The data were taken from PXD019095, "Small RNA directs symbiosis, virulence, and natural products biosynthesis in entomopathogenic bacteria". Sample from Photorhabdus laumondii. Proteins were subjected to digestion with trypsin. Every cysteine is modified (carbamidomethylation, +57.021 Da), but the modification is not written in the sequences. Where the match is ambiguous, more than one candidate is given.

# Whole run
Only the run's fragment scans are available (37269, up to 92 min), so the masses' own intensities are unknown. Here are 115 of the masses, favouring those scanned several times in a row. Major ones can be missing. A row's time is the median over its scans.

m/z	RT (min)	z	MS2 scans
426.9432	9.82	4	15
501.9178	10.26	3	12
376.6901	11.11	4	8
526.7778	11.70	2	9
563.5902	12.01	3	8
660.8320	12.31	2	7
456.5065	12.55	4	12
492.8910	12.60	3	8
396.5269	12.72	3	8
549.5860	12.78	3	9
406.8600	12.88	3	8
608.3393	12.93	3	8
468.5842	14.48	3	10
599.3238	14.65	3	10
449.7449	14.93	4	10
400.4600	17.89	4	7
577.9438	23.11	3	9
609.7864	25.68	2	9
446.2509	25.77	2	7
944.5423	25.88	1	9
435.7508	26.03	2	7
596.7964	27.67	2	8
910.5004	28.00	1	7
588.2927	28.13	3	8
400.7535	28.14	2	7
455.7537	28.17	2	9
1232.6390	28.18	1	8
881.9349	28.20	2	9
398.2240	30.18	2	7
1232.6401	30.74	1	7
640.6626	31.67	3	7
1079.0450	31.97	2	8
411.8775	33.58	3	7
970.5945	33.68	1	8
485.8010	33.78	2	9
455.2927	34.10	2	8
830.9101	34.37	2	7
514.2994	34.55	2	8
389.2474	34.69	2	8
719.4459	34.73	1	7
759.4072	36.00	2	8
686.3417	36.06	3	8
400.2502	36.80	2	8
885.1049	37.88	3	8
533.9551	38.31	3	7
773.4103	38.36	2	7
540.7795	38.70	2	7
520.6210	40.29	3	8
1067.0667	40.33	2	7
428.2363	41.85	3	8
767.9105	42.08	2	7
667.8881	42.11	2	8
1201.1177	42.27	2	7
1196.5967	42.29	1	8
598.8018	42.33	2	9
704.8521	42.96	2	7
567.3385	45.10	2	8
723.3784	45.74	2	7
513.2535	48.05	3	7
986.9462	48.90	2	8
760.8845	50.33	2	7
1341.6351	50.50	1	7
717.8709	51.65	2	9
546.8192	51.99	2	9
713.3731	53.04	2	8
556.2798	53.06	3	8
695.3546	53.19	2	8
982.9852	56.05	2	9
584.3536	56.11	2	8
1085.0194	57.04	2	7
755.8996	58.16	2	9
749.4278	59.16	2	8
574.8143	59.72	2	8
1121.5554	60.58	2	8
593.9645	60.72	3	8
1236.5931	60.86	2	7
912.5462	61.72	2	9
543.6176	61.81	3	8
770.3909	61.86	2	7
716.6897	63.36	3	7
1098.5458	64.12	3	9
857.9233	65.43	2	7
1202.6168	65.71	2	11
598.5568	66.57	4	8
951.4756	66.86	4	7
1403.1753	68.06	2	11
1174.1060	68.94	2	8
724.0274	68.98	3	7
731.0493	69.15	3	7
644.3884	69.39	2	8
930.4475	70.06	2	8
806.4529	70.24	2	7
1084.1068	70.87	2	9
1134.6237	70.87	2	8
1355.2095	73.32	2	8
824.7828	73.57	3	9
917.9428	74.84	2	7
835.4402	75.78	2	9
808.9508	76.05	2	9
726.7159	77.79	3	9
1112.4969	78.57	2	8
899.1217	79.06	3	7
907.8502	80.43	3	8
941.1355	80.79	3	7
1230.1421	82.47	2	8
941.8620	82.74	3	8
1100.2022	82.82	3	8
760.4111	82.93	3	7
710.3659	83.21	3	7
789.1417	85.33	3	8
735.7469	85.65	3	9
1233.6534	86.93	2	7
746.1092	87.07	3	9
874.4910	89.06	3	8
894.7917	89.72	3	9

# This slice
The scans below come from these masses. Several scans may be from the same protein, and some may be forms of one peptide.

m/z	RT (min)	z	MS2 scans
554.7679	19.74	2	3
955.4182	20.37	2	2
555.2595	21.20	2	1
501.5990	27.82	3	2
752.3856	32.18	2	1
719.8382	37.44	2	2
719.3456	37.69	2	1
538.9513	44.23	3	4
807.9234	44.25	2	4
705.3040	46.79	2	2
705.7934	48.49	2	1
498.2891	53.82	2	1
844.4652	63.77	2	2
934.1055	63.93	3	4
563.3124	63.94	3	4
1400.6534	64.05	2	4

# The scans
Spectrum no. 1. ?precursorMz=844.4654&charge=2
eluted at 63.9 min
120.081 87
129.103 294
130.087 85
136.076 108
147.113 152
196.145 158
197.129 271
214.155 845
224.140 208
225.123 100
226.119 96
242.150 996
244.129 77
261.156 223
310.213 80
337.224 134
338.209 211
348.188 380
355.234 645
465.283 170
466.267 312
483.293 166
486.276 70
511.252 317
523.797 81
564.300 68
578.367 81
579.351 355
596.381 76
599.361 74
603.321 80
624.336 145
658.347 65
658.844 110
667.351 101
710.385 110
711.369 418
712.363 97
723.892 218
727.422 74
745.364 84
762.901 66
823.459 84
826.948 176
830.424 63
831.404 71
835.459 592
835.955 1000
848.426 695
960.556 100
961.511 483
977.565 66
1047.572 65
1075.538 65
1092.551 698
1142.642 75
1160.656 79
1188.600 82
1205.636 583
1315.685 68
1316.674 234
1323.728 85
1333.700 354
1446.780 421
Top hit: QLLQLMIHSLYSNK
Match probability: 99%
Source protein: Chaperone protein HtpG (htpG, Q7N0P4)
Explained peaks: y1 147.113 | y2 261.156 | y3 348.188 | y4 511.252 | y5 624.336 | y6 711.369 | y7 848.426 | y8 961.511 | y9 1092.551 | y10 1205.636 | y10^2 603.321 | y11 1333.700 | y11^2 667.351 | y12 1446.780 | y12^2 723.892 | b2 242.150 | b3 355.234 | b4 483.293 | b5 596.381 | b6 727.422 | b8 977.565 | y1-H2O 129.103 | y1-NH3 130.087 | y2-NH3 244.129 | y7-H2O 830.424 | y7-NH3 831.404 | y10-NH3 1188.600 | y11-H2O 1315.685 | y11-NH3 1316.674 | y11-H2O^2 658.347 | y11-NH3^2 658.844 | b2-H2O 224.140 | b2-NH3 225.123 | b3-H2O 337.224 | b3-NH3 338.209 | b4-H2O 465.283 | b4-NH3 466.267 | b5-H2O 578.367 | b5-NH3 579.351 | b6-NH3 710.385 | b9-NH3 1047.572 | b9-H2O^2 523.797 | b10-NH3 1160.656 | b13-NH3^2 762.901 | a2 214.155 | precursor-H2O^2 835.459 | precursor-NH3^2 835.955 | internal-LQLM 486.276 | immonium Y 136.076 | y6+i 712.363

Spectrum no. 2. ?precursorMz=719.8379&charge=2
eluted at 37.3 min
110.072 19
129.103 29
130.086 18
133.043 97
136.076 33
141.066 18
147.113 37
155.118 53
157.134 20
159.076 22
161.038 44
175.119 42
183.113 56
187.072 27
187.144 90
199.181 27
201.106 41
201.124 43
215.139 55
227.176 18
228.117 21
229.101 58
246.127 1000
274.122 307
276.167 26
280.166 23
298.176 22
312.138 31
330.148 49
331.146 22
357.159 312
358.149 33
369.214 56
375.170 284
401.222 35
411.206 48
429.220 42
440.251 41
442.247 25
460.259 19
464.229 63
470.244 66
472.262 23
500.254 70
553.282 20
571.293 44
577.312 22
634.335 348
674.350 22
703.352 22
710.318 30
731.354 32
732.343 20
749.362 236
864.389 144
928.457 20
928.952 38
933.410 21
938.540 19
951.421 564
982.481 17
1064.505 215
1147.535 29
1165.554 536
Top hit: CITISDN[Deamidated]GIGMTR
Match probability: 99%
Source protein: Chaperone protein HtpG (htpG, Q7N0P4)
Explained peaks: y1 175.119 | y2 276.167 | y4 464.229 | y5 577.312 | y6 634.335 | y7 749.362 | y8 864.389 | y9 951.421 | y10 1064.505 | y11 1165.554 | b2 274.122 | b3 375.170 | y7-H2O 731.354 | y9-H2O 933.410 | y11-H2O 1147.535 | b3-H2O 357.159 | b4-H2O 470.244 | a1 133.043 | a2 246.127 | internal-IS-H2O 183.113 | internal-IT-CO 187.144 | internal-IS 201.124 | internal-IT 215.139

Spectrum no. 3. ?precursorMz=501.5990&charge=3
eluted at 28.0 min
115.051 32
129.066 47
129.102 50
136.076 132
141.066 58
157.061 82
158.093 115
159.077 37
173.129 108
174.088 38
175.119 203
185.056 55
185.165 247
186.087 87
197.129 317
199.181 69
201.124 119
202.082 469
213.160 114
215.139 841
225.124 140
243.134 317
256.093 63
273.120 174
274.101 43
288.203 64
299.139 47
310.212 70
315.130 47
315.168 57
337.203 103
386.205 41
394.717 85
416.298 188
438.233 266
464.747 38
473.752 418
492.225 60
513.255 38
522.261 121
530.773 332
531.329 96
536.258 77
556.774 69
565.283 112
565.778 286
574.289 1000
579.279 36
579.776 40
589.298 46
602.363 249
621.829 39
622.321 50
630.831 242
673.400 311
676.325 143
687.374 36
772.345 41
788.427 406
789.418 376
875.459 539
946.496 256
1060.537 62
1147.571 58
Top hit: ELISNASDAADKLR
Match probability: 99%
Source protein: Chaperone protein HtpG (htpG, Q7N0P4)
Explained peaks: y1 175.119 | y2 288.203 | y3 416.298 | y4 531.329 | y5 602.363 | y6 673.400 | y6^2 337.203 | y7 788.427 | y7^2 394.717 | y8 875.459 | y8^2 438.233 | y9 946.496 | y9^2 473.752 | y10 1060.537 | y10^2 530.773 | y11 1147.571 | y11^2 574.289 | y12^2 630.831 | y13^2 687.374 | b2 243.134 | y1-NH3 158.093 | y7-NH3^2 386.205 | y9-H2O^2 464.747 | y10-NH3^2 522.261 | y11-H2O^2 565.283 | y11-NH3^2 565.778 | y12-H2O^2 621.829 | y12-NH3^2 622.321 | b2-H2O 225.124 | a2 215.139 | internal-AS-H2O 141.066 | internal-AS 159.077 | internal-IS-CO 173.129 | internal-SN-CO 174.088 | internal-NA 186.087 | internal-IS 201.124 | internal-SN 202.082 | internal-ASD-H2O 256.093 | internal-SNA 273.120 | internal-ASD 274.101 | internal-ISN 315.168 | y7+i 789.418

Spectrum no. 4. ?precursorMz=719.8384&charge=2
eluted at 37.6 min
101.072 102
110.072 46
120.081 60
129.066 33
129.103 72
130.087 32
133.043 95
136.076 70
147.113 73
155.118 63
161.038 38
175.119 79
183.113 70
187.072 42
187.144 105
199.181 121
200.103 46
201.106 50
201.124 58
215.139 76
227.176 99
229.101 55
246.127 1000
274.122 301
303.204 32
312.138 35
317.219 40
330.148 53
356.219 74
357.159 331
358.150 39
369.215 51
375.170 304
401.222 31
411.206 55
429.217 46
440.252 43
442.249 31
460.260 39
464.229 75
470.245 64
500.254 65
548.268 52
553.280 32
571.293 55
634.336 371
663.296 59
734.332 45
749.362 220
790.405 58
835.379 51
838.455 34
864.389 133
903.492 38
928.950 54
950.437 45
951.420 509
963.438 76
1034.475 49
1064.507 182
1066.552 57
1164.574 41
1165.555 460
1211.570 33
Same precursor as scan 2 and at about the same time. Shared peaks include scan 2's y1, y4, y6, y7, y8, y9, y10 and y11.
Top hit: CITISDN[Deamidated]GIGMTR
Match probability: 99%
Source protein: Chaperone protein HtpG (htpG, Q7N0P4)
Explained peaks: y1 175.119 | y4 464.229 | y6 634.336 | y7 749.362 | y8 864.389 | y9 951.420 | y10 1064.507 | y11 1165.555 | b2 274.122 | b3 375.170 | b3-H2O 357.159 | b4-H2O 470.245 | a1 133.043 | a2 246.127 | internal-IS-H2O 183.113 | internal-IT-CO 187.144 | internal-IS 201.124 | internal-IT 215.139

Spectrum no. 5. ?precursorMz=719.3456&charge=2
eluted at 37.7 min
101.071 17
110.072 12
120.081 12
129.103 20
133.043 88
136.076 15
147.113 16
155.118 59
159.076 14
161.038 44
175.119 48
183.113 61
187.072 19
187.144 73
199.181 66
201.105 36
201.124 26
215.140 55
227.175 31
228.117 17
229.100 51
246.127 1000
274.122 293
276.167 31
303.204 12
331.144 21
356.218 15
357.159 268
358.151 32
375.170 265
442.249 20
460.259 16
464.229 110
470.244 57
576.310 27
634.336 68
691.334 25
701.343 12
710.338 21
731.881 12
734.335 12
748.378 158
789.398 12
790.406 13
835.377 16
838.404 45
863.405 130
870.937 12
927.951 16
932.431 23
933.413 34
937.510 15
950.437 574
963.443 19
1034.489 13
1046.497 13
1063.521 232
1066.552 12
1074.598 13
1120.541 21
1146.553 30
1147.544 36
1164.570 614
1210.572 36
Relative to scan 2, this peptide measures about 0.98 Da lighter. Recurring here: that scan's b2, b3, y1, y2, y4 and y6. Moved by the same mass: that scan's y7 to 748.378, y8 to 863.405, y9 to 950.437, y10 to 1063.521, y11 to 1164.570.
Top hit: CITISDNGIGMTR
Match probability: 99%
Source protein: Chaperone protein HtpG (htpG, Q7N0P4)
Explained peaks: y1 175.119 | y2 276.167 | y4 464.229 | y6 634.336 | y7 748.378 | y8 863.405 | y9 950.437 | y10 1063.521 | y11 1164.570 | b2 274.122 | b3 375.170 | y9-H2O 932.431 | y9-NH3 933.413 | y10-NH3 1046.497 | y11-H2O 1146.553 | y11-NH3 1147.544 | b3-H2O 357.159 | b4-H2O 470.244 | a1 133.043 | a2 246.127 | precursor-H2O^2 710.338 | internal-IS-H2O 183.113 | internal-IT-CO 187.144 | internal-IS 201.124 | internal-IT 215.140
Probable second peptide in the scan: LIDGTVFDSSVQR, charge 2, m/z 718.87; its peaks: b2 227.175 | y5 576.310 | y6 691.334 | y7 838.404 | y11 1210.572

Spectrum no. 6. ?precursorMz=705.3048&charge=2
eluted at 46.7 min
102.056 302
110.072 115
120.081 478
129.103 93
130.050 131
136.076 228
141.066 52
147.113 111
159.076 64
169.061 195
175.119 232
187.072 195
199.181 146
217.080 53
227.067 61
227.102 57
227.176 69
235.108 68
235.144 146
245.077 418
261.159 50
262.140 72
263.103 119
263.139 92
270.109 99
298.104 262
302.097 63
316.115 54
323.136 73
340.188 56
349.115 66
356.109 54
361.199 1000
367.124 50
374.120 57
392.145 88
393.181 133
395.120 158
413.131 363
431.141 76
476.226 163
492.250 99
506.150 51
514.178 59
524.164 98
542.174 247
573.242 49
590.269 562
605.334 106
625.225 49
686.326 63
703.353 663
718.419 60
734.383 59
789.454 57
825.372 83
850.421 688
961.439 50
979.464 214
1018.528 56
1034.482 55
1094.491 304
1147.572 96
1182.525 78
Top hit: EGEDEFLNDWR
Match probability: 99%
Source protein: Chaperone protein HtpG (htpG, Q7N0P4)
Explained peaks: y1 175.119 | y2 361.199 | y3 476.226 | y4 590.269 | y5 703.353 | y6 850.421 | y7 979.464 | y8 1094.491 | b2 187.072 | b3 316.115 | b4 431.141 | y4-NH3 573.242 | y5-NH3 686.326 | b2-H2O 169.061 | b3-H2O 298.104 | b4-H2O 413.131 | b5-H2O 542.174 | a1 102.056 | a2 159.076 | internal-ED-CO 217.080 | internal-ED-H2O 227.067 | internal-ED 245.077 | internal-FL 261.159 | internal-GED 302.097 | internal-EDE-H2O 356.109 | internal-EDE 374.120 | immonium F 120.081
Probable second peptide in the scan: FDENDAILVMDK, charge 2, m/z 705.34; its peaks: y1 147.113 | y2 262.140 | b2 263.103 | b3 392.145 | y3 393.181 | y4 492.250 | y5 605.334 | y6 718.419 | y7 789.454 | y9 1018.528 | y10 1147.572

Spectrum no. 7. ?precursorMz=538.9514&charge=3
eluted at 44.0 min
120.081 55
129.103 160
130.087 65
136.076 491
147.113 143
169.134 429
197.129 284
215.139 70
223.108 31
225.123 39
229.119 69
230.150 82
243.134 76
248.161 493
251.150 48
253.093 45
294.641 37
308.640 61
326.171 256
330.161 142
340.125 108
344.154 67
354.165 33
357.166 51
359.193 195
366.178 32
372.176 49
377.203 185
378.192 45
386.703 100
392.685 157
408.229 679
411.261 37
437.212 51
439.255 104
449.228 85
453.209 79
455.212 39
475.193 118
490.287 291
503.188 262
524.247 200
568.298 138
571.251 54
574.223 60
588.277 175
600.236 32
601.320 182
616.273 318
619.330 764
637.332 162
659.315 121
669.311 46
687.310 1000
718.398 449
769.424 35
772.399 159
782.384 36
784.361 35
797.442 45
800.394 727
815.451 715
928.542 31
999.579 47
Top hit: YSDHIALPVEIETK
Match probability: 99%
Source protein: Chaperone protein HtpG (htpG, Q7N0P4)
Explained peaks: y1 147.113 | y2 248.161 | y3 377.203 | y4 490.287 | y5 619.330 | y6 718.398 | y7 815.451 | y7^2 408.229 | y8 928.542 | y9 999.579 | b4 503.188 | b5 616.273 | b5^2 308.640 | b6 687.310 | b7 800.394 | b8^2 449.228 | y1-H2O 129.103 | y1-NH3 130.087 | y2-H2O 230.150 | y3-H2O 359.193 | y5-H2O 601.320 | y7-H2O 797.442 | b7-H2O 782.384 | a2 223.108 | a4 475.193 | a5 588.277 | a6 659.315 | a7 772.399 | internal-PV-CO 169.134 | internal-PV 197.129 | internal-EI-CO 215.139 | internal-EI-H2O 225.123 | internal-VE 229.119 | internal-EI 243.134 | internal-HI 251.150 | internal-DH 253.093 | internal-PVE 326.171 | internal-SDH 340.125 | internal-EIE-H2O 354.165 | internal-DHI 366.178 | internal-EIE 372.176 | internal-DHIA 437.212 | internal-LPVE 439.255 | internal-SDHI 453.209 | internal-PVEIE 568.298 | immonium Y 136.076

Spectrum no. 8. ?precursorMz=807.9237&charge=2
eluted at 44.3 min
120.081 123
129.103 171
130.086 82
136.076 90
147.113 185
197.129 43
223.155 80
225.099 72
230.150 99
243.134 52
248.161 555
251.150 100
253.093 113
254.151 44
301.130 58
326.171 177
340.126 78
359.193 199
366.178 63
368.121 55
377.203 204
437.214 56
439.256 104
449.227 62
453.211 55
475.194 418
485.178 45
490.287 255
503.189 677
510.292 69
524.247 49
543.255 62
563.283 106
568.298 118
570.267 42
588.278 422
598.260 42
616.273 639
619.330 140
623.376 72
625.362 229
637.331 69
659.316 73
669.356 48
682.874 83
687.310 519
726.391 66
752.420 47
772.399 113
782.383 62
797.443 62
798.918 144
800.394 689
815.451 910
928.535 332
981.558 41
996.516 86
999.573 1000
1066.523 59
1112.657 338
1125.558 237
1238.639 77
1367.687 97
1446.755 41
Same neutral mass as scan 7, in a different charge state and at about the same time. Shared peaks include scan 7's y1, y2, y3, y4, y5, y7, y8 and y9.
Top hit: YSDHIALPVEIETK
Match probability: 99%
Source protein: Chaperone protein HtpG (htpG, Q7N0P4)
Explained peaks: y1 147.113 | y2 248.161 | y3 377.203 | y4 490.287 | y5 619.330 | y7 815.451 | y8 928.535 | y9 999.573 | y10 1112.657 | y11^2 625.362 | y12^2 682.874 | y13^2 726.391 | b4 503.189 | b5 616.273 | b6 687.310 | b7 800.394 | b8^2 449.227 | b9 996.516 | b10 1125.558 | b10^2 563.283 | b11 1238.639 | b12 1367.687 | y1-H2O 129.103 | y1-NH3 130.086 | y2-H2O 230.150 | y3-H2O 359.193 | y7-H2O 797.443 | y9-H2O 981.558 | b4-H2O 485.178 | b5-H2O 598.260 | b7-H2O 782.383 | a4 475.194 | a5 588.278 | a6 659.316 | a7 772.399 | precursor-H2O^2 798.918 | internal-PV 197.129 | internal-HI-CO 223.155 | internal-DH-CO 225.099 | internal-EI 243.134 | internal-HI 251.150 | internal-DH 253.093 | internal-PVE 326.171 | internal-SDH 340.126 | internal-DHI 366.178 | internal-DHIA 437.214 | internal-LPVE 439.256 | internal-SDHI 453.211 | internal-PVEIE 568.298 | internal-PVEIET 669.356 | immonium Y 136.076

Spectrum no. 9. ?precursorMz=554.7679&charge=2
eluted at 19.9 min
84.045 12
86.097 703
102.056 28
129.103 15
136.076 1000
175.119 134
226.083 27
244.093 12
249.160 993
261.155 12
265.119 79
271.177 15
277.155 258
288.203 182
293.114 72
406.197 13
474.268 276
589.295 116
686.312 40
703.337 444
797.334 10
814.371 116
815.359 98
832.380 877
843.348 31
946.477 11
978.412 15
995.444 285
Top hit: LYENDGELR
Match probability: 99%
Source protein: Chaperone protein HtpG (htpG, Q7N0P4)
Explained peaks: y1 175.119 | y2 288.203 | y4 474.268 | y5 589.295 | y6 703.337 | y7 832.380 | y8 995.444 | b2 277.155 | b3 406.197 | y2-NH3 271.177 | y6-NH3 686.312 | y7-H2O 814.371 | y7-NH3 815.359 | y8-NH3 978.412 | a2 249.160 | internal-EN-H2O 226.083 | internal-EN 244.093 | internal-YE-CO 265.119 | internal-YE 293.114 | immonium E-H2O 84.045 | immonium L/I 86.097 | immonium E 102.056 | immonium Y 136.076

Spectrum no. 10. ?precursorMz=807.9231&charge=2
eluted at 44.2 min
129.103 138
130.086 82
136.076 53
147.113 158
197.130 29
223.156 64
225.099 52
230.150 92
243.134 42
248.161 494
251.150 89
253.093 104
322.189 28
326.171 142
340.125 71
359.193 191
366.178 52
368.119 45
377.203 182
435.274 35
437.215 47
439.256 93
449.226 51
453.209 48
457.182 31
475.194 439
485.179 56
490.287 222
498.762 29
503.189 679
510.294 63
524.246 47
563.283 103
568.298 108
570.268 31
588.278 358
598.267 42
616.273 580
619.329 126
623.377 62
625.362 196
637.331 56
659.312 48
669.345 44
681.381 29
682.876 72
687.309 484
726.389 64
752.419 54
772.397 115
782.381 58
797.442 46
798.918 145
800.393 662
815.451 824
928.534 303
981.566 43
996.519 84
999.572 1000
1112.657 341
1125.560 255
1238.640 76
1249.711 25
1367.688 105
The same neutral mass as scan 7, at another charge and at about the same time. The peaks in common include scan 7's y1, y2, y3, y4, y5, y7, y8 and y9.
Top hit: YSDHIALPVEIETK
Match probability: 99%
Source protein: Chaperone protein HtpG (htpG, Q7N0P4)
Explained peaks: y1 147.113 | y2 248.161 | y3 377.203 | y4 490.287 | y5 619.329 | y7 815.451 | y8 928.534 | y9 999.572 | y10 1112.657 | y11 1249.711 | y11^2 625.362 | y12^2 682.876 | y13^2 726.389 | b4 503.189 | b5 616.273 | b6 687.309 | b7 800.393 | b8^2 449.226 | b9 996.519 | b9^2 498.762 | b10 1125.560 | b10^2 563.283 | b11 1238.640 | b12 1367.688 | y1-H2O 129.103 | y1-NH3 130.086 | y2-H2O 230.150 | y3-H2O 359.193 | y7-H2O 797.442 | y9-H2O 981.566 | b4-H2O 485.179 | b5-H2O 598.267 | b7-H2O 782.381 | a4 475.194 | a5 588.278 | a6 659.312 | a7 772.397 | precursor-H2O^2 798.918 | internal-PV 197.130 | internal-HI-CO 223.156 | internal-DH-CO 225.099 | internal-EI 243.134 | internal-HI 251.150 | internal-DH 253.093 | internal-HIA 322.189 | internal-PVE 326.171 | internal-SDH 340.125 | internal-DHI 366.178 | internal-HIAL 435.274 | internal-DHIA 437.215 | internal-LPVE 439.256 | internal-SDHI 453.209 | internal-PVEIE 568.298 | internal-PVEIET 669.345 | immonium Y 136.076

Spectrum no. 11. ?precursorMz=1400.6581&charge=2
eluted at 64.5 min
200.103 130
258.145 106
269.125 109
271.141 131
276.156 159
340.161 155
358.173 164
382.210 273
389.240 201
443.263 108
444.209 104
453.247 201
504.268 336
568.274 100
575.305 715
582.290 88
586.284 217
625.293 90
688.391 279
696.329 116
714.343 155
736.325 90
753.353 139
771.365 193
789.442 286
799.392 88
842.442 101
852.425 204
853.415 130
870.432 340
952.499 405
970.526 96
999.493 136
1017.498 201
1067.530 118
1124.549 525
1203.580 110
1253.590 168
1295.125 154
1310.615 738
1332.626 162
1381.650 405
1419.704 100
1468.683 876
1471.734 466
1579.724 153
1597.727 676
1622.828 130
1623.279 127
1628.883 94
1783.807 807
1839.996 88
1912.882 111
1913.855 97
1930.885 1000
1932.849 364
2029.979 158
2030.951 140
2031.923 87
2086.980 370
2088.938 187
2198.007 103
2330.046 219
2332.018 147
Top hit: AAGASIDQGVFWESAGEGDYTIADIEK
Match probability: 99%
Source protein: Chaperone protein HtpG (htpG, Q7N0P4)
Explained peaks: y2 276.156 | y3 389.240 | y4 504.268 | y5 575.305 | y6 688.391 | y7 789.442 | y8 952.499 | y9 1067.530 | y10 1124.549 | y11 1253.590 | y12 1310.615 | y13 1381.650 | y14 1468.683 | y15 1597.727 | y16 1783.807 | y17 1930.885 | y19 2086.980 | y21 2330.046 | b3 200.103 | b4 271.141 | b5 358.173 | b7 586.284 | b8 714.343 | b9 771.365 | b10 870.432 | b11 1017.498 | b12 1203.580 | b13 1332.626 | y2-H2O 258.145 | y15-H2O 1579.724 | y17-NH3 1913.855 | y20-NH3 2198.007 | b5-H2O 340.161 | b6-H2O 453.247 | b7-H2O 568.274 | b8-H2O 696.329 | b9-H2O 753.353 | b10-H2O 852.425 | b11-H2O 999.493 | a10 842.442 | internal-SIDQ 444.209 | b10-H2O+i 853.415

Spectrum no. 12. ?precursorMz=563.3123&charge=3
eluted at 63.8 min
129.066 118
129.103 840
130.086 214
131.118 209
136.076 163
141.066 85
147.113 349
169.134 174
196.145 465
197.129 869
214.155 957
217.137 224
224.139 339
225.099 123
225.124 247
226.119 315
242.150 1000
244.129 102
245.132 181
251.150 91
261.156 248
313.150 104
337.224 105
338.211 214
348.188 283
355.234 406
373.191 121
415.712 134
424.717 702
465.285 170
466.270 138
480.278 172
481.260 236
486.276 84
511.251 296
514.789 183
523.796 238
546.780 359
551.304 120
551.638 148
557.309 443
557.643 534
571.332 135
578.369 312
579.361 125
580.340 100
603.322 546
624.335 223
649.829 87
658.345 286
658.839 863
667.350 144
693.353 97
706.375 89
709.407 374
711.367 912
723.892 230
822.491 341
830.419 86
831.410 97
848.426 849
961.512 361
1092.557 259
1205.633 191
The same neutral mass as scan 1, in a different charge state and at about the same time. The peaks in common include that scan's y6, y7, y8, y9, y10, y10^2, y11^2 and y12^2.
Top hit: QLLQLMIHSLYSNK
Match probability: 99%
Source protein: Chaperone protein HtpG (htpG, Q7N0P4)
Explained peaks: y1 147.113 | y2 261.156 | y3 348.188 | y4 511.251 | y5 624.335 | y6 711.367 | y7 848.426 | y7^2 424.717 | y8 961.512 | y8^2 481.260 | y9 1092.557 | y9^2 546.780 | y10 1205.633 | y10^2 603.322 | y11^2 667.350 | y12^2 723.892 | b2 242.150 | b3 355.234 | y1-H2O 129.103 | y1-NH3 130.086 | y2-NH3 244.129 | y6-H2O 693.353 | y7-H2O 830.419 | y7-H2O^2 415.712 | y11-H2O^2 658.345 | y11-NH3^2 658.839 | b2-H2O 224.139 | b2-NH3 225.124 | b3-H2O 337.224 | b3-NH3 338.211 | b4-H2O 465.285 | b4-NH3 466.270 | b5-H2O 578.369 | b6-H2O 709.407 | b7-H2O 822.491 | b8-H2O^2 480.278 | b9-H2O^2 523.796 | b10-H2O^2 580.340 | a2 214.155 | precursor-H2O^3 557.309 | internal-LM-CO 217.137 | internal-HS 225.099 | internal-LM 245.132 | internal-IH 251.150 | internal-QLM 373.191 | internal-LQLM 486.276 | immonium Y 136.076 | precursor-H2O^3+i 557.643

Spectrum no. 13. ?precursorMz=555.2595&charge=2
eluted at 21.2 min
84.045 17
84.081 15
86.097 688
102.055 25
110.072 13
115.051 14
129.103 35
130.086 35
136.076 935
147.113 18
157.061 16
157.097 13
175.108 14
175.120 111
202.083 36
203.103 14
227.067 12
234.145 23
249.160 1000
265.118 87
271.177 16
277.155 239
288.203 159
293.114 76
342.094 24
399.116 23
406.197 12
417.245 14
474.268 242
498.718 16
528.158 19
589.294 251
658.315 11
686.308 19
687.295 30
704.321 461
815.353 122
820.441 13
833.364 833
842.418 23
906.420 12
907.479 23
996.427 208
Top hit: not identified

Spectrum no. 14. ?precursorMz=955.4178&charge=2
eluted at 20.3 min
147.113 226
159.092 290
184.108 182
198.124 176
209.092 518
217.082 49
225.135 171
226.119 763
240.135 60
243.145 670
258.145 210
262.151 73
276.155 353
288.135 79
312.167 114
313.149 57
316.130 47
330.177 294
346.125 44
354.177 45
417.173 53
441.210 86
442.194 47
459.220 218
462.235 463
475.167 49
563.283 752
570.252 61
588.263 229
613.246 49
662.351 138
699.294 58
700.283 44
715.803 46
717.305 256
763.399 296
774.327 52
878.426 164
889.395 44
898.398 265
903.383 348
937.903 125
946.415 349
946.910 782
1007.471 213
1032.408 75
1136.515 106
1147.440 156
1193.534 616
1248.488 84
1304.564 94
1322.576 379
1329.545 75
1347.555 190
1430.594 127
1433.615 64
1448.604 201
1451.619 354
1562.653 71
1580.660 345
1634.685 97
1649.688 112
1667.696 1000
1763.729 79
Top hit: NKSEEEGEEDTVTWEK
Match probability: 99%
Source protein: Chaperone protein HtpG (htpG, Q7N0P4)
Explained peaks: y1 147.113 | y2 276.155 | y3 462.235 | y4 563.283 | y5 662.351 | y6 763.399 | y7 878.426 | y8 1007.471 | y9 1136.515 | y10 1193.534 | y11 1322.576 | y12 1451.619 | y13 1580.660 | y14 1667.696 | y15^2 898.398 | b2 243.145 | b3 330.177 | b4 459.220 | b5 588.263 | b6 717.305 | b7 774.327 | b9 1032.408 | b10 1147.440 | b11 1248.488 | b12 1347.555 | b13 1448.604 | b14 1634.685 | b15 1763.729 | y2-H2O 258.145 | y11-H2O 1304.564 | y12-H2O 1433.615 | y13-H2O 1562.653 | y14-H2O 1649.688 | y15-H2O^2 889.395 | b2-H2O 225.135 | b2-NH3 226.119 | b3-H2O 312.167 | b3-NH3 313.149 | b4-H2O 441.210 | b4-NH3 442.194 | b5-H2O 570.252 | b6-H2O 699.294 | b6-NH3 700.283 | b12-H2O 1329.545 | b13-H2O 1430.594 | b13-H2O^2 715.803 | precursor-H2O^2 946.415 | precursor-NH3^2 946.910 | internal-SE 217.082 | internal-TW 288.135 | internal-WE 316.130 | internal-SEE 346.125 | internal-TWE 417.173 | internal-SEEE 475.167 | immonium W 159.092

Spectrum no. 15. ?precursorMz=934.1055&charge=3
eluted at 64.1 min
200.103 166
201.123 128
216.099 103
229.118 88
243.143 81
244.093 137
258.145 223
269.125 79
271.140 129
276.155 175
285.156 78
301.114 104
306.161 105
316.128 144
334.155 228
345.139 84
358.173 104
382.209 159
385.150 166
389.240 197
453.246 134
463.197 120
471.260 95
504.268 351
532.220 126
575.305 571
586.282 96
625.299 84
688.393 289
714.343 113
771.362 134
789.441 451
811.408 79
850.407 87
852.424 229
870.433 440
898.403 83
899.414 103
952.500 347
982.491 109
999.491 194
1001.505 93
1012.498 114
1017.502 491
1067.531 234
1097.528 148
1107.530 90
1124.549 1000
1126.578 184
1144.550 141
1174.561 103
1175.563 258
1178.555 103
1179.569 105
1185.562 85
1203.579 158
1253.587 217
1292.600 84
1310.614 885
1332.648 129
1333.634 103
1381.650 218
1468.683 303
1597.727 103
Same neutral mass as scan 11, in a different charge state and at about the same time. Recurring here: scan 11's y8, y9, y10, y11, y12, y13, y14 and y15.
Top hit: AAGASIDQGVFWESAGEGDYTIADIEK
Match probability: 99%
Source protein: Chaperone protein HtpG (htpG, Q7N0P4)
Explained peaks: y2 276.155 | y3 389.240 | y4 504.268 | y5 575.305 | y6 688.393 | y7 789.441 | y8 952.500 | y9 1067.531 | y10 1124.549 | y11 1253.587 | y12 1310.614 | y13 1381.650 | y14 1468.683 | y15 1597.727 | b3 200.103 | b4 271.140 | b5 358.173 | b6 471.260 | b7 586.282 | b8 714.343 | b9 771.362 | b10 870.433 | b11 1017.502 | b12 1203.579 | y2-H2O 258.145 | y10-NH3 1107.530 | y12-H2O 1292.600 | b6-H2O 453.246 | b10-H2O 852.424 | b11-H2O 999.491 | b12-H2O 1185.562 | a4 243.143 | internal-SI 201.123 | internal-GAS 216.099 | internal-ID 229.118 | internal-DQ 244.093 | internal-QGV 285.156 | internal-DQG 301.114 | internal-FW-CO 306.161 | internal-WE 316.128 | internal-FW 334.155 | internal-ESAG 345.139 | internal-FWE 463.197

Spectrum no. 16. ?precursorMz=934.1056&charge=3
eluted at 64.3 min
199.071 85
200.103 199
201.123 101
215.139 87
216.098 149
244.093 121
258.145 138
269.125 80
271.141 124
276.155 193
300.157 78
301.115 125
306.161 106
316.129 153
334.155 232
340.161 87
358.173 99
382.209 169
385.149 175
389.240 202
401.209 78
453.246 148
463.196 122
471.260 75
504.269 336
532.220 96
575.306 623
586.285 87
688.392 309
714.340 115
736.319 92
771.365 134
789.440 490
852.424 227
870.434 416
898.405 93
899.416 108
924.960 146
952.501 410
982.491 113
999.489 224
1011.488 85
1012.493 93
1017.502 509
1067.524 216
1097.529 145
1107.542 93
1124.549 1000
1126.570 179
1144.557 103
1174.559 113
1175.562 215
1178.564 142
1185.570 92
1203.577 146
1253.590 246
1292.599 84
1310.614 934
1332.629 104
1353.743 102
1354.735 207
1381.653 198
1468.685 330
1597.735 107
Same precursor as scan 15 and at about the same time. Shared peaks include scan 15's y8, y9, y10, y11, y12, y13, y14 and y15.
Top hit: AAGASIDQGVFWESAGEGDYTIADIEK
Match probability: 99%
Source protein: Chaperone protein HtpG (htpG, Q7N0P4)
Explained peaks: y2 276.155 | y3 389.240 | y4 504.269 | y5 575.306 | y6 688.392 | y7 789.440 | y8 952.501 | y9 1067.524 | y10 1124.549 | y11 1253.590 | y12 1310.614 | y13 1381.653 | y14 1468.685 | y15 1597.735 | b3 200.103 | b4 271.141 | b5 358.173 | b6 471.260 | b7 586.285 | b8 714.340 | b9 771.365 | b10 870.434 | b11 1017.502 | b12 1203.577 | b13 1332.629 | y2-H2O 258.145 | y12-H2O 1292.599 | b5-H2O 340.161 | b6-H2O 453.246 | b10-H2O 852.424 | b11-H2O 999.489 | b12-H2O 1185.570 | internal-SI 201.123 | internal-TI 215.139 | internal-GAS 216.098 | internal-DQ 244.093 | internal-IAD 300.157 | internal-DQG 301.115 | internal-FW-CO 306.161 | internal-WE 316.129 | internal-FW 334.155 | internal-TIAD 401.209 | internal-FWE 463.196

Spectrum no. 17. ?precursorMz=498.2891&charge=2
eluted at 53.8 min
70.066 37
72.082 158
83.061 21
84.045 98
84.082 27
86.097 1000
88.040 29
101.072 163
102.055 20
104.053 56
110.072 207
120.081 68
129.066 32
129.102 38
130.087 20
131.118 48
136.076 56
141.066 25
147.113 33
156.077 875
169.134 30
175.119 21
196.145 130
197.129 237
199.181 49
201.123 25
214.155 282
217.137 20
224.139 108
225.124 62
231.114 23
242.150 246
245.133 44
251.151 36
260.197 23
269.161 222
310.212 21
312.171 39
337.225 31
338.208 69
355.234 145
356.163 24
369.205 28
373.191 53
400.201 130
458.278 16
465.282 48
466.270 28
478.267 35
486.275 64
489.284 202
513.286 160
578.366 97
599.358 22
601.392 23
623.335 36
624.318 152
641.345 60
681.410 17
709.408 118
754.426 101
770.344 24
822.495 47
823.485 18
Compared with scan 12, the neutral mass is about 692.35 Da lighter. The peaks in common include scan 12's b2 and b3. Shifted by that mass: that scan's y7 to 156.077 (y1 here), y8 to 269.161 (y2 here), y9 to 400.201 (y3 here), y10 to 513.286 (y4 here).
Top hit: QLLQLMIH
Match probability: 99%
Source protein: Chaperone protein HtpG (htpG, Q7N0P4)
Explained peaks: y1 156.077 | y2 269.161 | y3 400.201 | y4 513.286 | y5 641.345 | y6 754.426 | b2 242.150 | b3 355.234 | y2-H2O 251.151 | y5-NH3 624.318 | y6-NH3^2 369.205 | b2-H2O 224.139 | b2-NH3 225.124 | b3-H2O 337.225 | b3-NH3 338.208 | b4-H2O 465.282 | b4-NH3 466.270 | b5-H2O 578.366 | b6-H2O 709.408 | b7-H2O 822.495 | a1 101.072 | a2 214.155 | precursor-H2O^2 489.284 | internal-LM-CO 217.137 | internal-LM 245.133 | internal-QLM 373.191 | internal-LQLM 486.275 | immonium Q-NH3 84.045 | immonium L/I 86.097 | immonium M 104.053 | immonium H 110.072 | b7-H2O+i 823.485

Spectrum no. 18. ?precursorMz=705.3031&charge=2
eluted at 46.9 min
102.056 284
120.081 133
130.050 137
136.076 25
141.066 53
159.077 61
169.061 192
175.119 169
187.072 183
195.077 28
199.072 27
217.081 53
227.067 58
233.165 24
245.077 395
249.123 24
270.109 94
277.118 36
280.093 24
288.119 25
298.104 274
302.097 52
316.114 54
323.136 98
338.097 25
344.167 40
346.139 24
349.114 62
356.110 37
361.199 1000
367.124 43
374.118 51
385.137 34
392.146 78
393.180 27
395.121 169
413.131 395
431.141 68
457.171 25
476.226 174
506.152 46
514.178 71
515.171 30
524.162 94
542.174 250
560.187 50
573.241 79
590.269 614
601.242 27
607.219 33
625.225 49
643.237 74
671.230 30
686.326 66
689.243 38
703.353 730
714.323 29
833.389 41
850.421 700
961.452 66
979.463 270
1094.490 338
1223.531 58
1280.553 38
Same precursor as scan 6 and at about the same time. Shared peaks include scan 6's y1, y2, y3, y4, y5, y6, y7 and y8.
Top hit: EGEDEFLNDWR
Match probability: 99%
Source protein: Chaperone protein HtpG (htpG, Q7N0P4)
Explained peaks: y1 175.119 | y2 361.199 | y3 476.226 | y4 590.269 | y5 703.353 | y6 850.421 | y7 979.463 | y8 1094.490 | y9 1223.531 | y10 1280.553 | b2 187.072 | b3 316.114 | b4 431.141 | b5 560.187 | y4-NH3 573.241 | y5-NH3 686.326 | y6-NH3 833.389 | y7-H2O 961.452 | b2-H2O 169.061 | b3-H2O 298.104 | b4-H2O 413.131 | b5-H2O 542.174 | b6-H2O 689.243 | a1 102.056 | a2 159.077 | a3 288.119 | internal-ED-CO 217.081 | internal-ED-H2O 227.067 | internal-ED 245.077 | internal-EF-CO 249.123 | internal-EF 277.118 | internal-GED 302.097 | internal-EDE-H2O 356.110 | internal-EDE 374.118 | internal-DEF 392.146 | immonium F 120.081

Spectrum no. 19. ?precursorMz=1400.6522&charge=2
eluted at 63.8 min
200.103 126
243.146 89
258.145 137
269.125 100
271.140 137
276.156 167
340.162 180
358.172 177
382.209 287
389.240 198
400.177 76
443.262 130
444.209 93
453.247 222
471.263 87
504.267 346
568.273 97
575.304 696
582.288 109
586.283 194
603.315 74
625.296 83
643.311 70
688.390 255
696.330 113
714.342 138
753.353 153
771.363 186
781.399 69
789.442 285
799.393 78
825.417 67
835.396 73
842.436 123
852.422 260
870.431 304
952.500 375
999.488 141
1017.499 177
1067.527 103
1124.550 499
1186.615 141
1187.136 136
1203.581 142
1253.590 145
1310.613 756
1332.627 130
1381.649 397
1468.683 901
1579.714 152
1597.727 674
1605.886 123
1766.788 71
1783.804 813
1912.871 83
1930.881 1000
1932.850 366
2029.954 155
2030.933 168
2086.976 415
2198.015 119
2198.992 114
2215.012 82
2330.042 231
The same neutral mass as scan 15, in a different charge state and at about the same time. Shared peaks include that scan's y8, y9, y10, y11, y12, y13, y14 and y15.
Top hit: AAGASIDQGVFWESAGEGDYTIADIEK
Match probability: 99%
Source protein: Chaperone protein HtpG (htpG, Q7N0P4)
Explained peaks: y2 276.156 | y3 389.240 | y4 504.267 | y5 575.304 | y6 688.390 | y7 789.442 | y8 952.500 | y9 1067.527 | y10 1124.550 | y11 1253.590 | y12 1310.613 | y13 1381.649 | y14 1468.683 | y15 1597.727 | y16 1783.804 | y17 1930.881 | y18 2029.954 | y19 2086.976 | y20 2215.012 | y21 2330.042 | b3 200.103 | b4 271.140 | b5 358.172 | b7 586.283 | b8 714.342 | b9 771.363 | b10 870.431 | b11 1017.499 | b12 1203.581 | b13 1332.627 | y2-H2O 258.145 | y15-H2O 1579.714 | y16-NH3 1766.788 | y17-H2O 1912.871 | b5-H2O 340.162 | b6-H2O 453.247 | b7-H2O 568.273 | b8-H2O 696.330 | b9-H2O 753.353 | b10-H2O 852.422 | b11-H2O 999.488 | a4 243.146 | a10 842.436 | internal-DQGV 400.177 | internal-SIDQ 444.209 | y18+i 2030.933

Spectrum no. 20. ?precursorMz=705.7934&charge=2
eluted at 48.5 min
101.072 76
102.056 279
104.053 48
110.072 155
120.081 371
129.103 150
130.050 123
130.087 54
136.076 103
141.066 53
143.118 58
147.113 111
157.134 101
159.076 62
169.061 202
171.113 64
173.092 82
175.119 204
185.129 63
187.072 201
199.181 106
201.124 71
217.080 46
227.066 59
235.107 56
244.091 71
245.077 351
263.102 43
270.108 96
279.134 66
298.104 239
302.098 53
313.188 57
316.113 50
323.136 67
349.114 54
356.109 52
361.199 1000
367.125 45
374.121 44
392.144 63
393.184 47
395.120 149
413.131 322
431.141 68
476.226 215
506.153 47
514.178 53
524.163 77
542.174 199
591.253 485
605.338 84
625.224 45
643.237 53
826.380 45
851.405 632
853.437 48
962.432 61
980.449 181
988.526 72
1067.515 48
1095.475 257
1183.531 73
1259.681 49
Compared with scan 6, the neutral mass is about 0.98 Da heavier. Recurring here: that scan's b2, b3, b4, y1, y2 and y3. Shifted by that mass: that scan's y4 to 591.253, y6 to 851.405, y7 to 980.449, y8 to 1095.475.
Top hit: EGEDEFLN[Deamidated]DWR
Match probability: 99%
Source protein: Chaperone protein HtpG (htpG, Q7N0P4)
Explained peaks: y1 175.119 | y2 361.199 | y3 476.226 | y4 591.253 | y6 851.405 | y7 980.449 | y8 1095.475 | b2 187.072 | b3 316.113 | b4 431.141 | y7-H2O 962.432 | b2-H2O 169.061 | b3-H2O 298.104 | b4-H2O 413.131 | b5-H2O 542.174 | a1 102.056 | a2 159.076 | internal-ED-CO 217.080 | internal-ED-H2O 227.066 | internal-ED 245.077 | internal-GED 302.098 | internal-EDE-H2O 356.109 | internal-EDE 374.121 | internal-DEF 392.144 | immonium F 120.081

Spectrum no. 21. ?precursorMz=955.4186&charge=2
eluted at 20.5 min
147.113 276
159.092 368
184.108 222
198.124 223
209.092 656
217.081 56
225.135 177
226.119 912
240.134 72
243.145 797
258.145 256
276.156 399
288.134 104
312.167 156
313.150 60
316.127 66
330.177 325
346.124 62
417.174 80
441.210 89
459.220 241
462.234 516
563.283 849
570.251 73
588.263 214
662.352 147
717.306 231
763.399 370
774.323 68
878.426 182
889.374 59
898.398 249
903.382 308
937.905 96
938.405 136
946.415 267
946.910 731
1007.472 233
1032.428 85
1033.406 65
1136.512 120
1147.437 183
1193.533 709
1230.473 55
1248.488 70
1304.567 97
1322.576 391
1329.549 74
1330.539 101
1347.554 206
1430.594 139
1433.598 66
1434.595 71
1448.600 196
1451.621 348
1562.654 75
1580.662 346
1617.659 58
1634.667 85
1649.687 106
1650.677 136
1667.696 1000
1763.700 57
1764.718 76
Same precursor as scan 14 and at about the same time. Shared peaks include scan 14's y8, y9, y10, y11, y12, y13, y14 and y15^2.
Top hit: NKSEEEGEEDTVTWEK
Match probability: 99%
Source protein: Chaperone protein HtpG (htpG, Q7N0P4)
Explained peaks: y1 147.113 | y2 276.156 | y3 462.234 | y4 563.283 | y5 662.352 | y6 763.399 | y7 878.426 | y8 1007.472 | y9 1136.512 | y10 1193.533 | y11 1322.576 | y12 1451.621 | y13 1580.662 | y14 1667.696 | y15^2 898.398 | b2 243.145 | b3 330.177 | b4 459.220 | b5 588.263 | b6 717.306 | b7 774.323 | b10 1147.437 | b11 1248.488 | b12 1347.554 | b13 1448.600 | y2-H2O 258.145 | y11-H2O 1304.567 | y12-H2O 1433.598 | y12-NH3 1434.595 | y13-H2O 1562.654 | y14-H2O 1649.687 | y14-NH3 1650.677 | b2-H2O 225.135 | b2-NH3 226.119 | b3-H2O 312.167 | b3-NH3 313.150 | b4-H2O 441.210 | b5-H2O 570.251 | b11-H2O 1230.473 | b12-H2O 1329.549 | b12-NH3 1330.539 | b13-H2O 1430.594 | b14-NH3 1617.659 | precursor-H2O^2 946.415 | precursor-NH3^2 946.910 | internal-SE 217.081 | internal-TW 288.134 | internal-WE 316.127 | internal-SEE 346.124 | internal-TWE 417.174 | immonium W 159.092

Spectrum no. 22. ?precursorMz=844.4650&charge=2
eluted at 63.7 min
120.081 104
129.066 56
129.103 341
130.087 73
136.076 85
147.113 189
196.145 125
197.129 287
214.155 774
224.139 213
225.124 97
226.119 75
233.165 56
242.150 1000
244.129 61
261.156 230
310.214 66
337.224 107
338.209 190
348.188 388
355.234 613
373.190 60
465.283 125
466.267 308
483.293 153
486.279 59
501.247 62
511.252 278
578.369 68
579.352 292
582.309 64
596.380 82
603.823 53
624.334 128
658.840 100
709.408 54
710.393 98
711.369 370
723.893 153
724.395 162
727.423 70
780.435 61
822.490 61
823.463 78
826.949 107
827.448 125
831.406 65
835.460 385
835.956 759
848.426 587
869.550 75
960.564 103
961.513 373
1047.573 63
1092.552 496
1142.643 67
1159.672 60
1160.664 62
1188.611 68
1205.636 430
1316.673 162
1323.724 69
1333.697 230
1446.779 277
Same neutral mass as scan 12, in a different charge state and at about the same time. Shared peaks include scan 12's y4, y5, y6, y7, y8, y9, y10 and y12^2.
Top hit: QLLQLMIHSLYSNK
Match probability: 99%
Source protein: Chaperone protein HtpG (htpG, Q7N0P4)
Explained peaks: y1 147.113 | y2 261.156 | y3 348.188 | y4 511.252 | y5 624.334 | y6 711.369 | y7 848.426 | y8 961.513 | y9 1092.552 | y10 1205.636 | y11 1333.697 | y12 1446.779 | y12^2 723.893 | y13^2 780.435 | b2 242.150 | b3 355.234 | b4 483.293 | b5 596.380 | b6 727.423 | y1-H2O 129.103 | y1-NH3 130.087 | y2-NH3 244.129 | y7-NH3 831.406 | y10-NH3 1188.611 | y11-NH3 1316.673 | y11-NH3^2 658.840 | b2-H2O 224.139 | b2-NH3 225.124 | b3-H2O 337.224 | b3-NH3 338.209 | b4-H2O 465.283 | b4-NH3 466.267 | b5-H2O 578.369 | b5-NH3 579.352 | b6-H2O 709.408 | b6-NH3 710.393 | b7-H2O 822.490 | b9-NH3 1047.573 | b10-H2O 1159.672 | b11-NH3 1323.724 | a2 214.155 | precursor-H2O^2 835.460 | precursor-NH3^2 835.956 | internal-QLM 373.190 | internal-LQLM 486.279 | internal-HSLY 501.247 | immonium Y 136.076 | y12^2+i 724.395 | b10-H2O+i 1160.664

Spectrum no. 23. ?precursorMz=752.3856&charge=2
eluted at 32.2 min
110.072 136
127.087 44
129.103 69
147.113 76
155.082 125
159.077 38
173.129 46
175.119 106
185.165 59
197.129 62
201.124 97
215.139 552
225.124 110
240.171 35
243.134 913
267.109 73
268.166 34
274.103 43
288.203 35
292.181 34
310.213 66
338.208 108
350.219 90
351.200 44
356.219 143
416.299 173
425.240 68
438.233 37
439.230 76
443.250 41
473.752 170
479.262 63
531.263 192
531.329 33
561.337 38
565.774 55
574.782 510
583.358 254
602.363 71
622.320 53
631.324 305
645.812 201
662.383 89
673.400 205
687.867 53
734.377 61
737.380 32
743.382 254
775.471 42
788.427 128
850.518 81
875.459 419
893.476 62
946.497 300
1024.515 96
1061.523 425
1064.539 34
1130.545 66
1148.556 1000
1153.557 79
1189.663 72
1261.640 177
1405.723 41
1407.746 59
Compared with scan 3, this peptide measures about 0.98 Da heavier. The peaks in common include scan 3's y4, y5, y6, y7, y8, y8^2, y9 and y9^2. Moved by the same mass, divided by the ion's charge: scan 3's y10 to 1061.523, y10^2 to 531.263, y11 to 1148.556, y11^2 to 574.782, y12^2 to 631.324.
Top hit: ELISN[Deamidated]ASDAADKLR
Match probability: 99%
Source protein: Chaperone protein HtpG (htpG, Q7N0P4)
Explained peaks: y1 175.119 | y2 288.203 | y3 416.299 | y4 531.329 | y5 602.363 | y6 673.400 | y7 788.427 | y8 875.459 | y8^2 438.233 | y9 946.497 | y9^2 473.752 | y10 1061.523 | y10^2 531.263 | y11 1148.556 | y11^2 574.782 | y12 1261.640 | y12^2 631.324 | y13^2 687.867 | b2 243.134 | b3 356.219 | b4 443.250 | y11-H2O 1130.545 | y11-H2O^2 565.774 | y12-H2O^2 622.320 | b2-H2O 225.124 | b3-H2O 338.208 | b4-H2O 425.240 | a2 215.139 | precursor-H2O^2 743.382 | internal-AS 159.077 | internal-IS-CO 173.129 | internal-IS 201.124 | internal-SN[Deamidated]A 274.103

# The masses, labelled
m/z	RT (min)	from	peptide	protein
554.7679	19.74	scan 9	LYENDGELR	htpG
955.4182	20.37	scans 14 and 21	NKSEEEGEEDTVTWEK	htpG
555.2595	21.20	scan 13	unknown	-
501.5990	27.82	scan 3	ELISNASDAADKLR	htpG
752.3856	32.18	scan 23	ELISN[Deamidated]ASDAADKLR	htpG
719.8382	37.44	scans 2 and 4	CITISDN[Deamidated]GIGMTR	htpG
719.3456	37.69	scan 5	CITISDNGIGMTR	htpG
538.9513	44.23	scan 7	YSDHIALPVEIETK	htpG
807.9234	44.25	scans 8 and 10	YSDHIALPVEIETK	htpG
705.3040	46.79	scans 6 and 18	EGEDEFLNDWR	htpG
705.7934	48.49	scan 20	EGEDEFLN[Deamidated]DWR	htpG
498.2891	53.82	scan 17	QLLQLMIH	htpG
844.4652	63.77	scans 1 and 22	QLLQLMIHSLYSNK	htpG
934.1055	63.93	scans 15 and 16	AAGASIDQGVFWESAGEGDYTIADIEK	htpG
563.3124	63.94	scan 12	QLLQLMIHSLYSNK	htpG
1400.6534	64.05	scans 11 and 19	AAGASIDQGVFWESAGEGDYTIADIEK	htpG

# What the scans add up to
- Scans 1, 2, 3, 4, 5, 6, 7, 8, 9, 10, 11, 12, 14, 15, 16, 17, 18, 19, 20, 21, 22 and 23: 9 peptides of Chaperone protein HtpG (htpG, Q7N0P4). These scans cover residues 15-28, 34-47, 56-64, 75-87, 143-169, 182-192 and 200-229 of its 630 residues.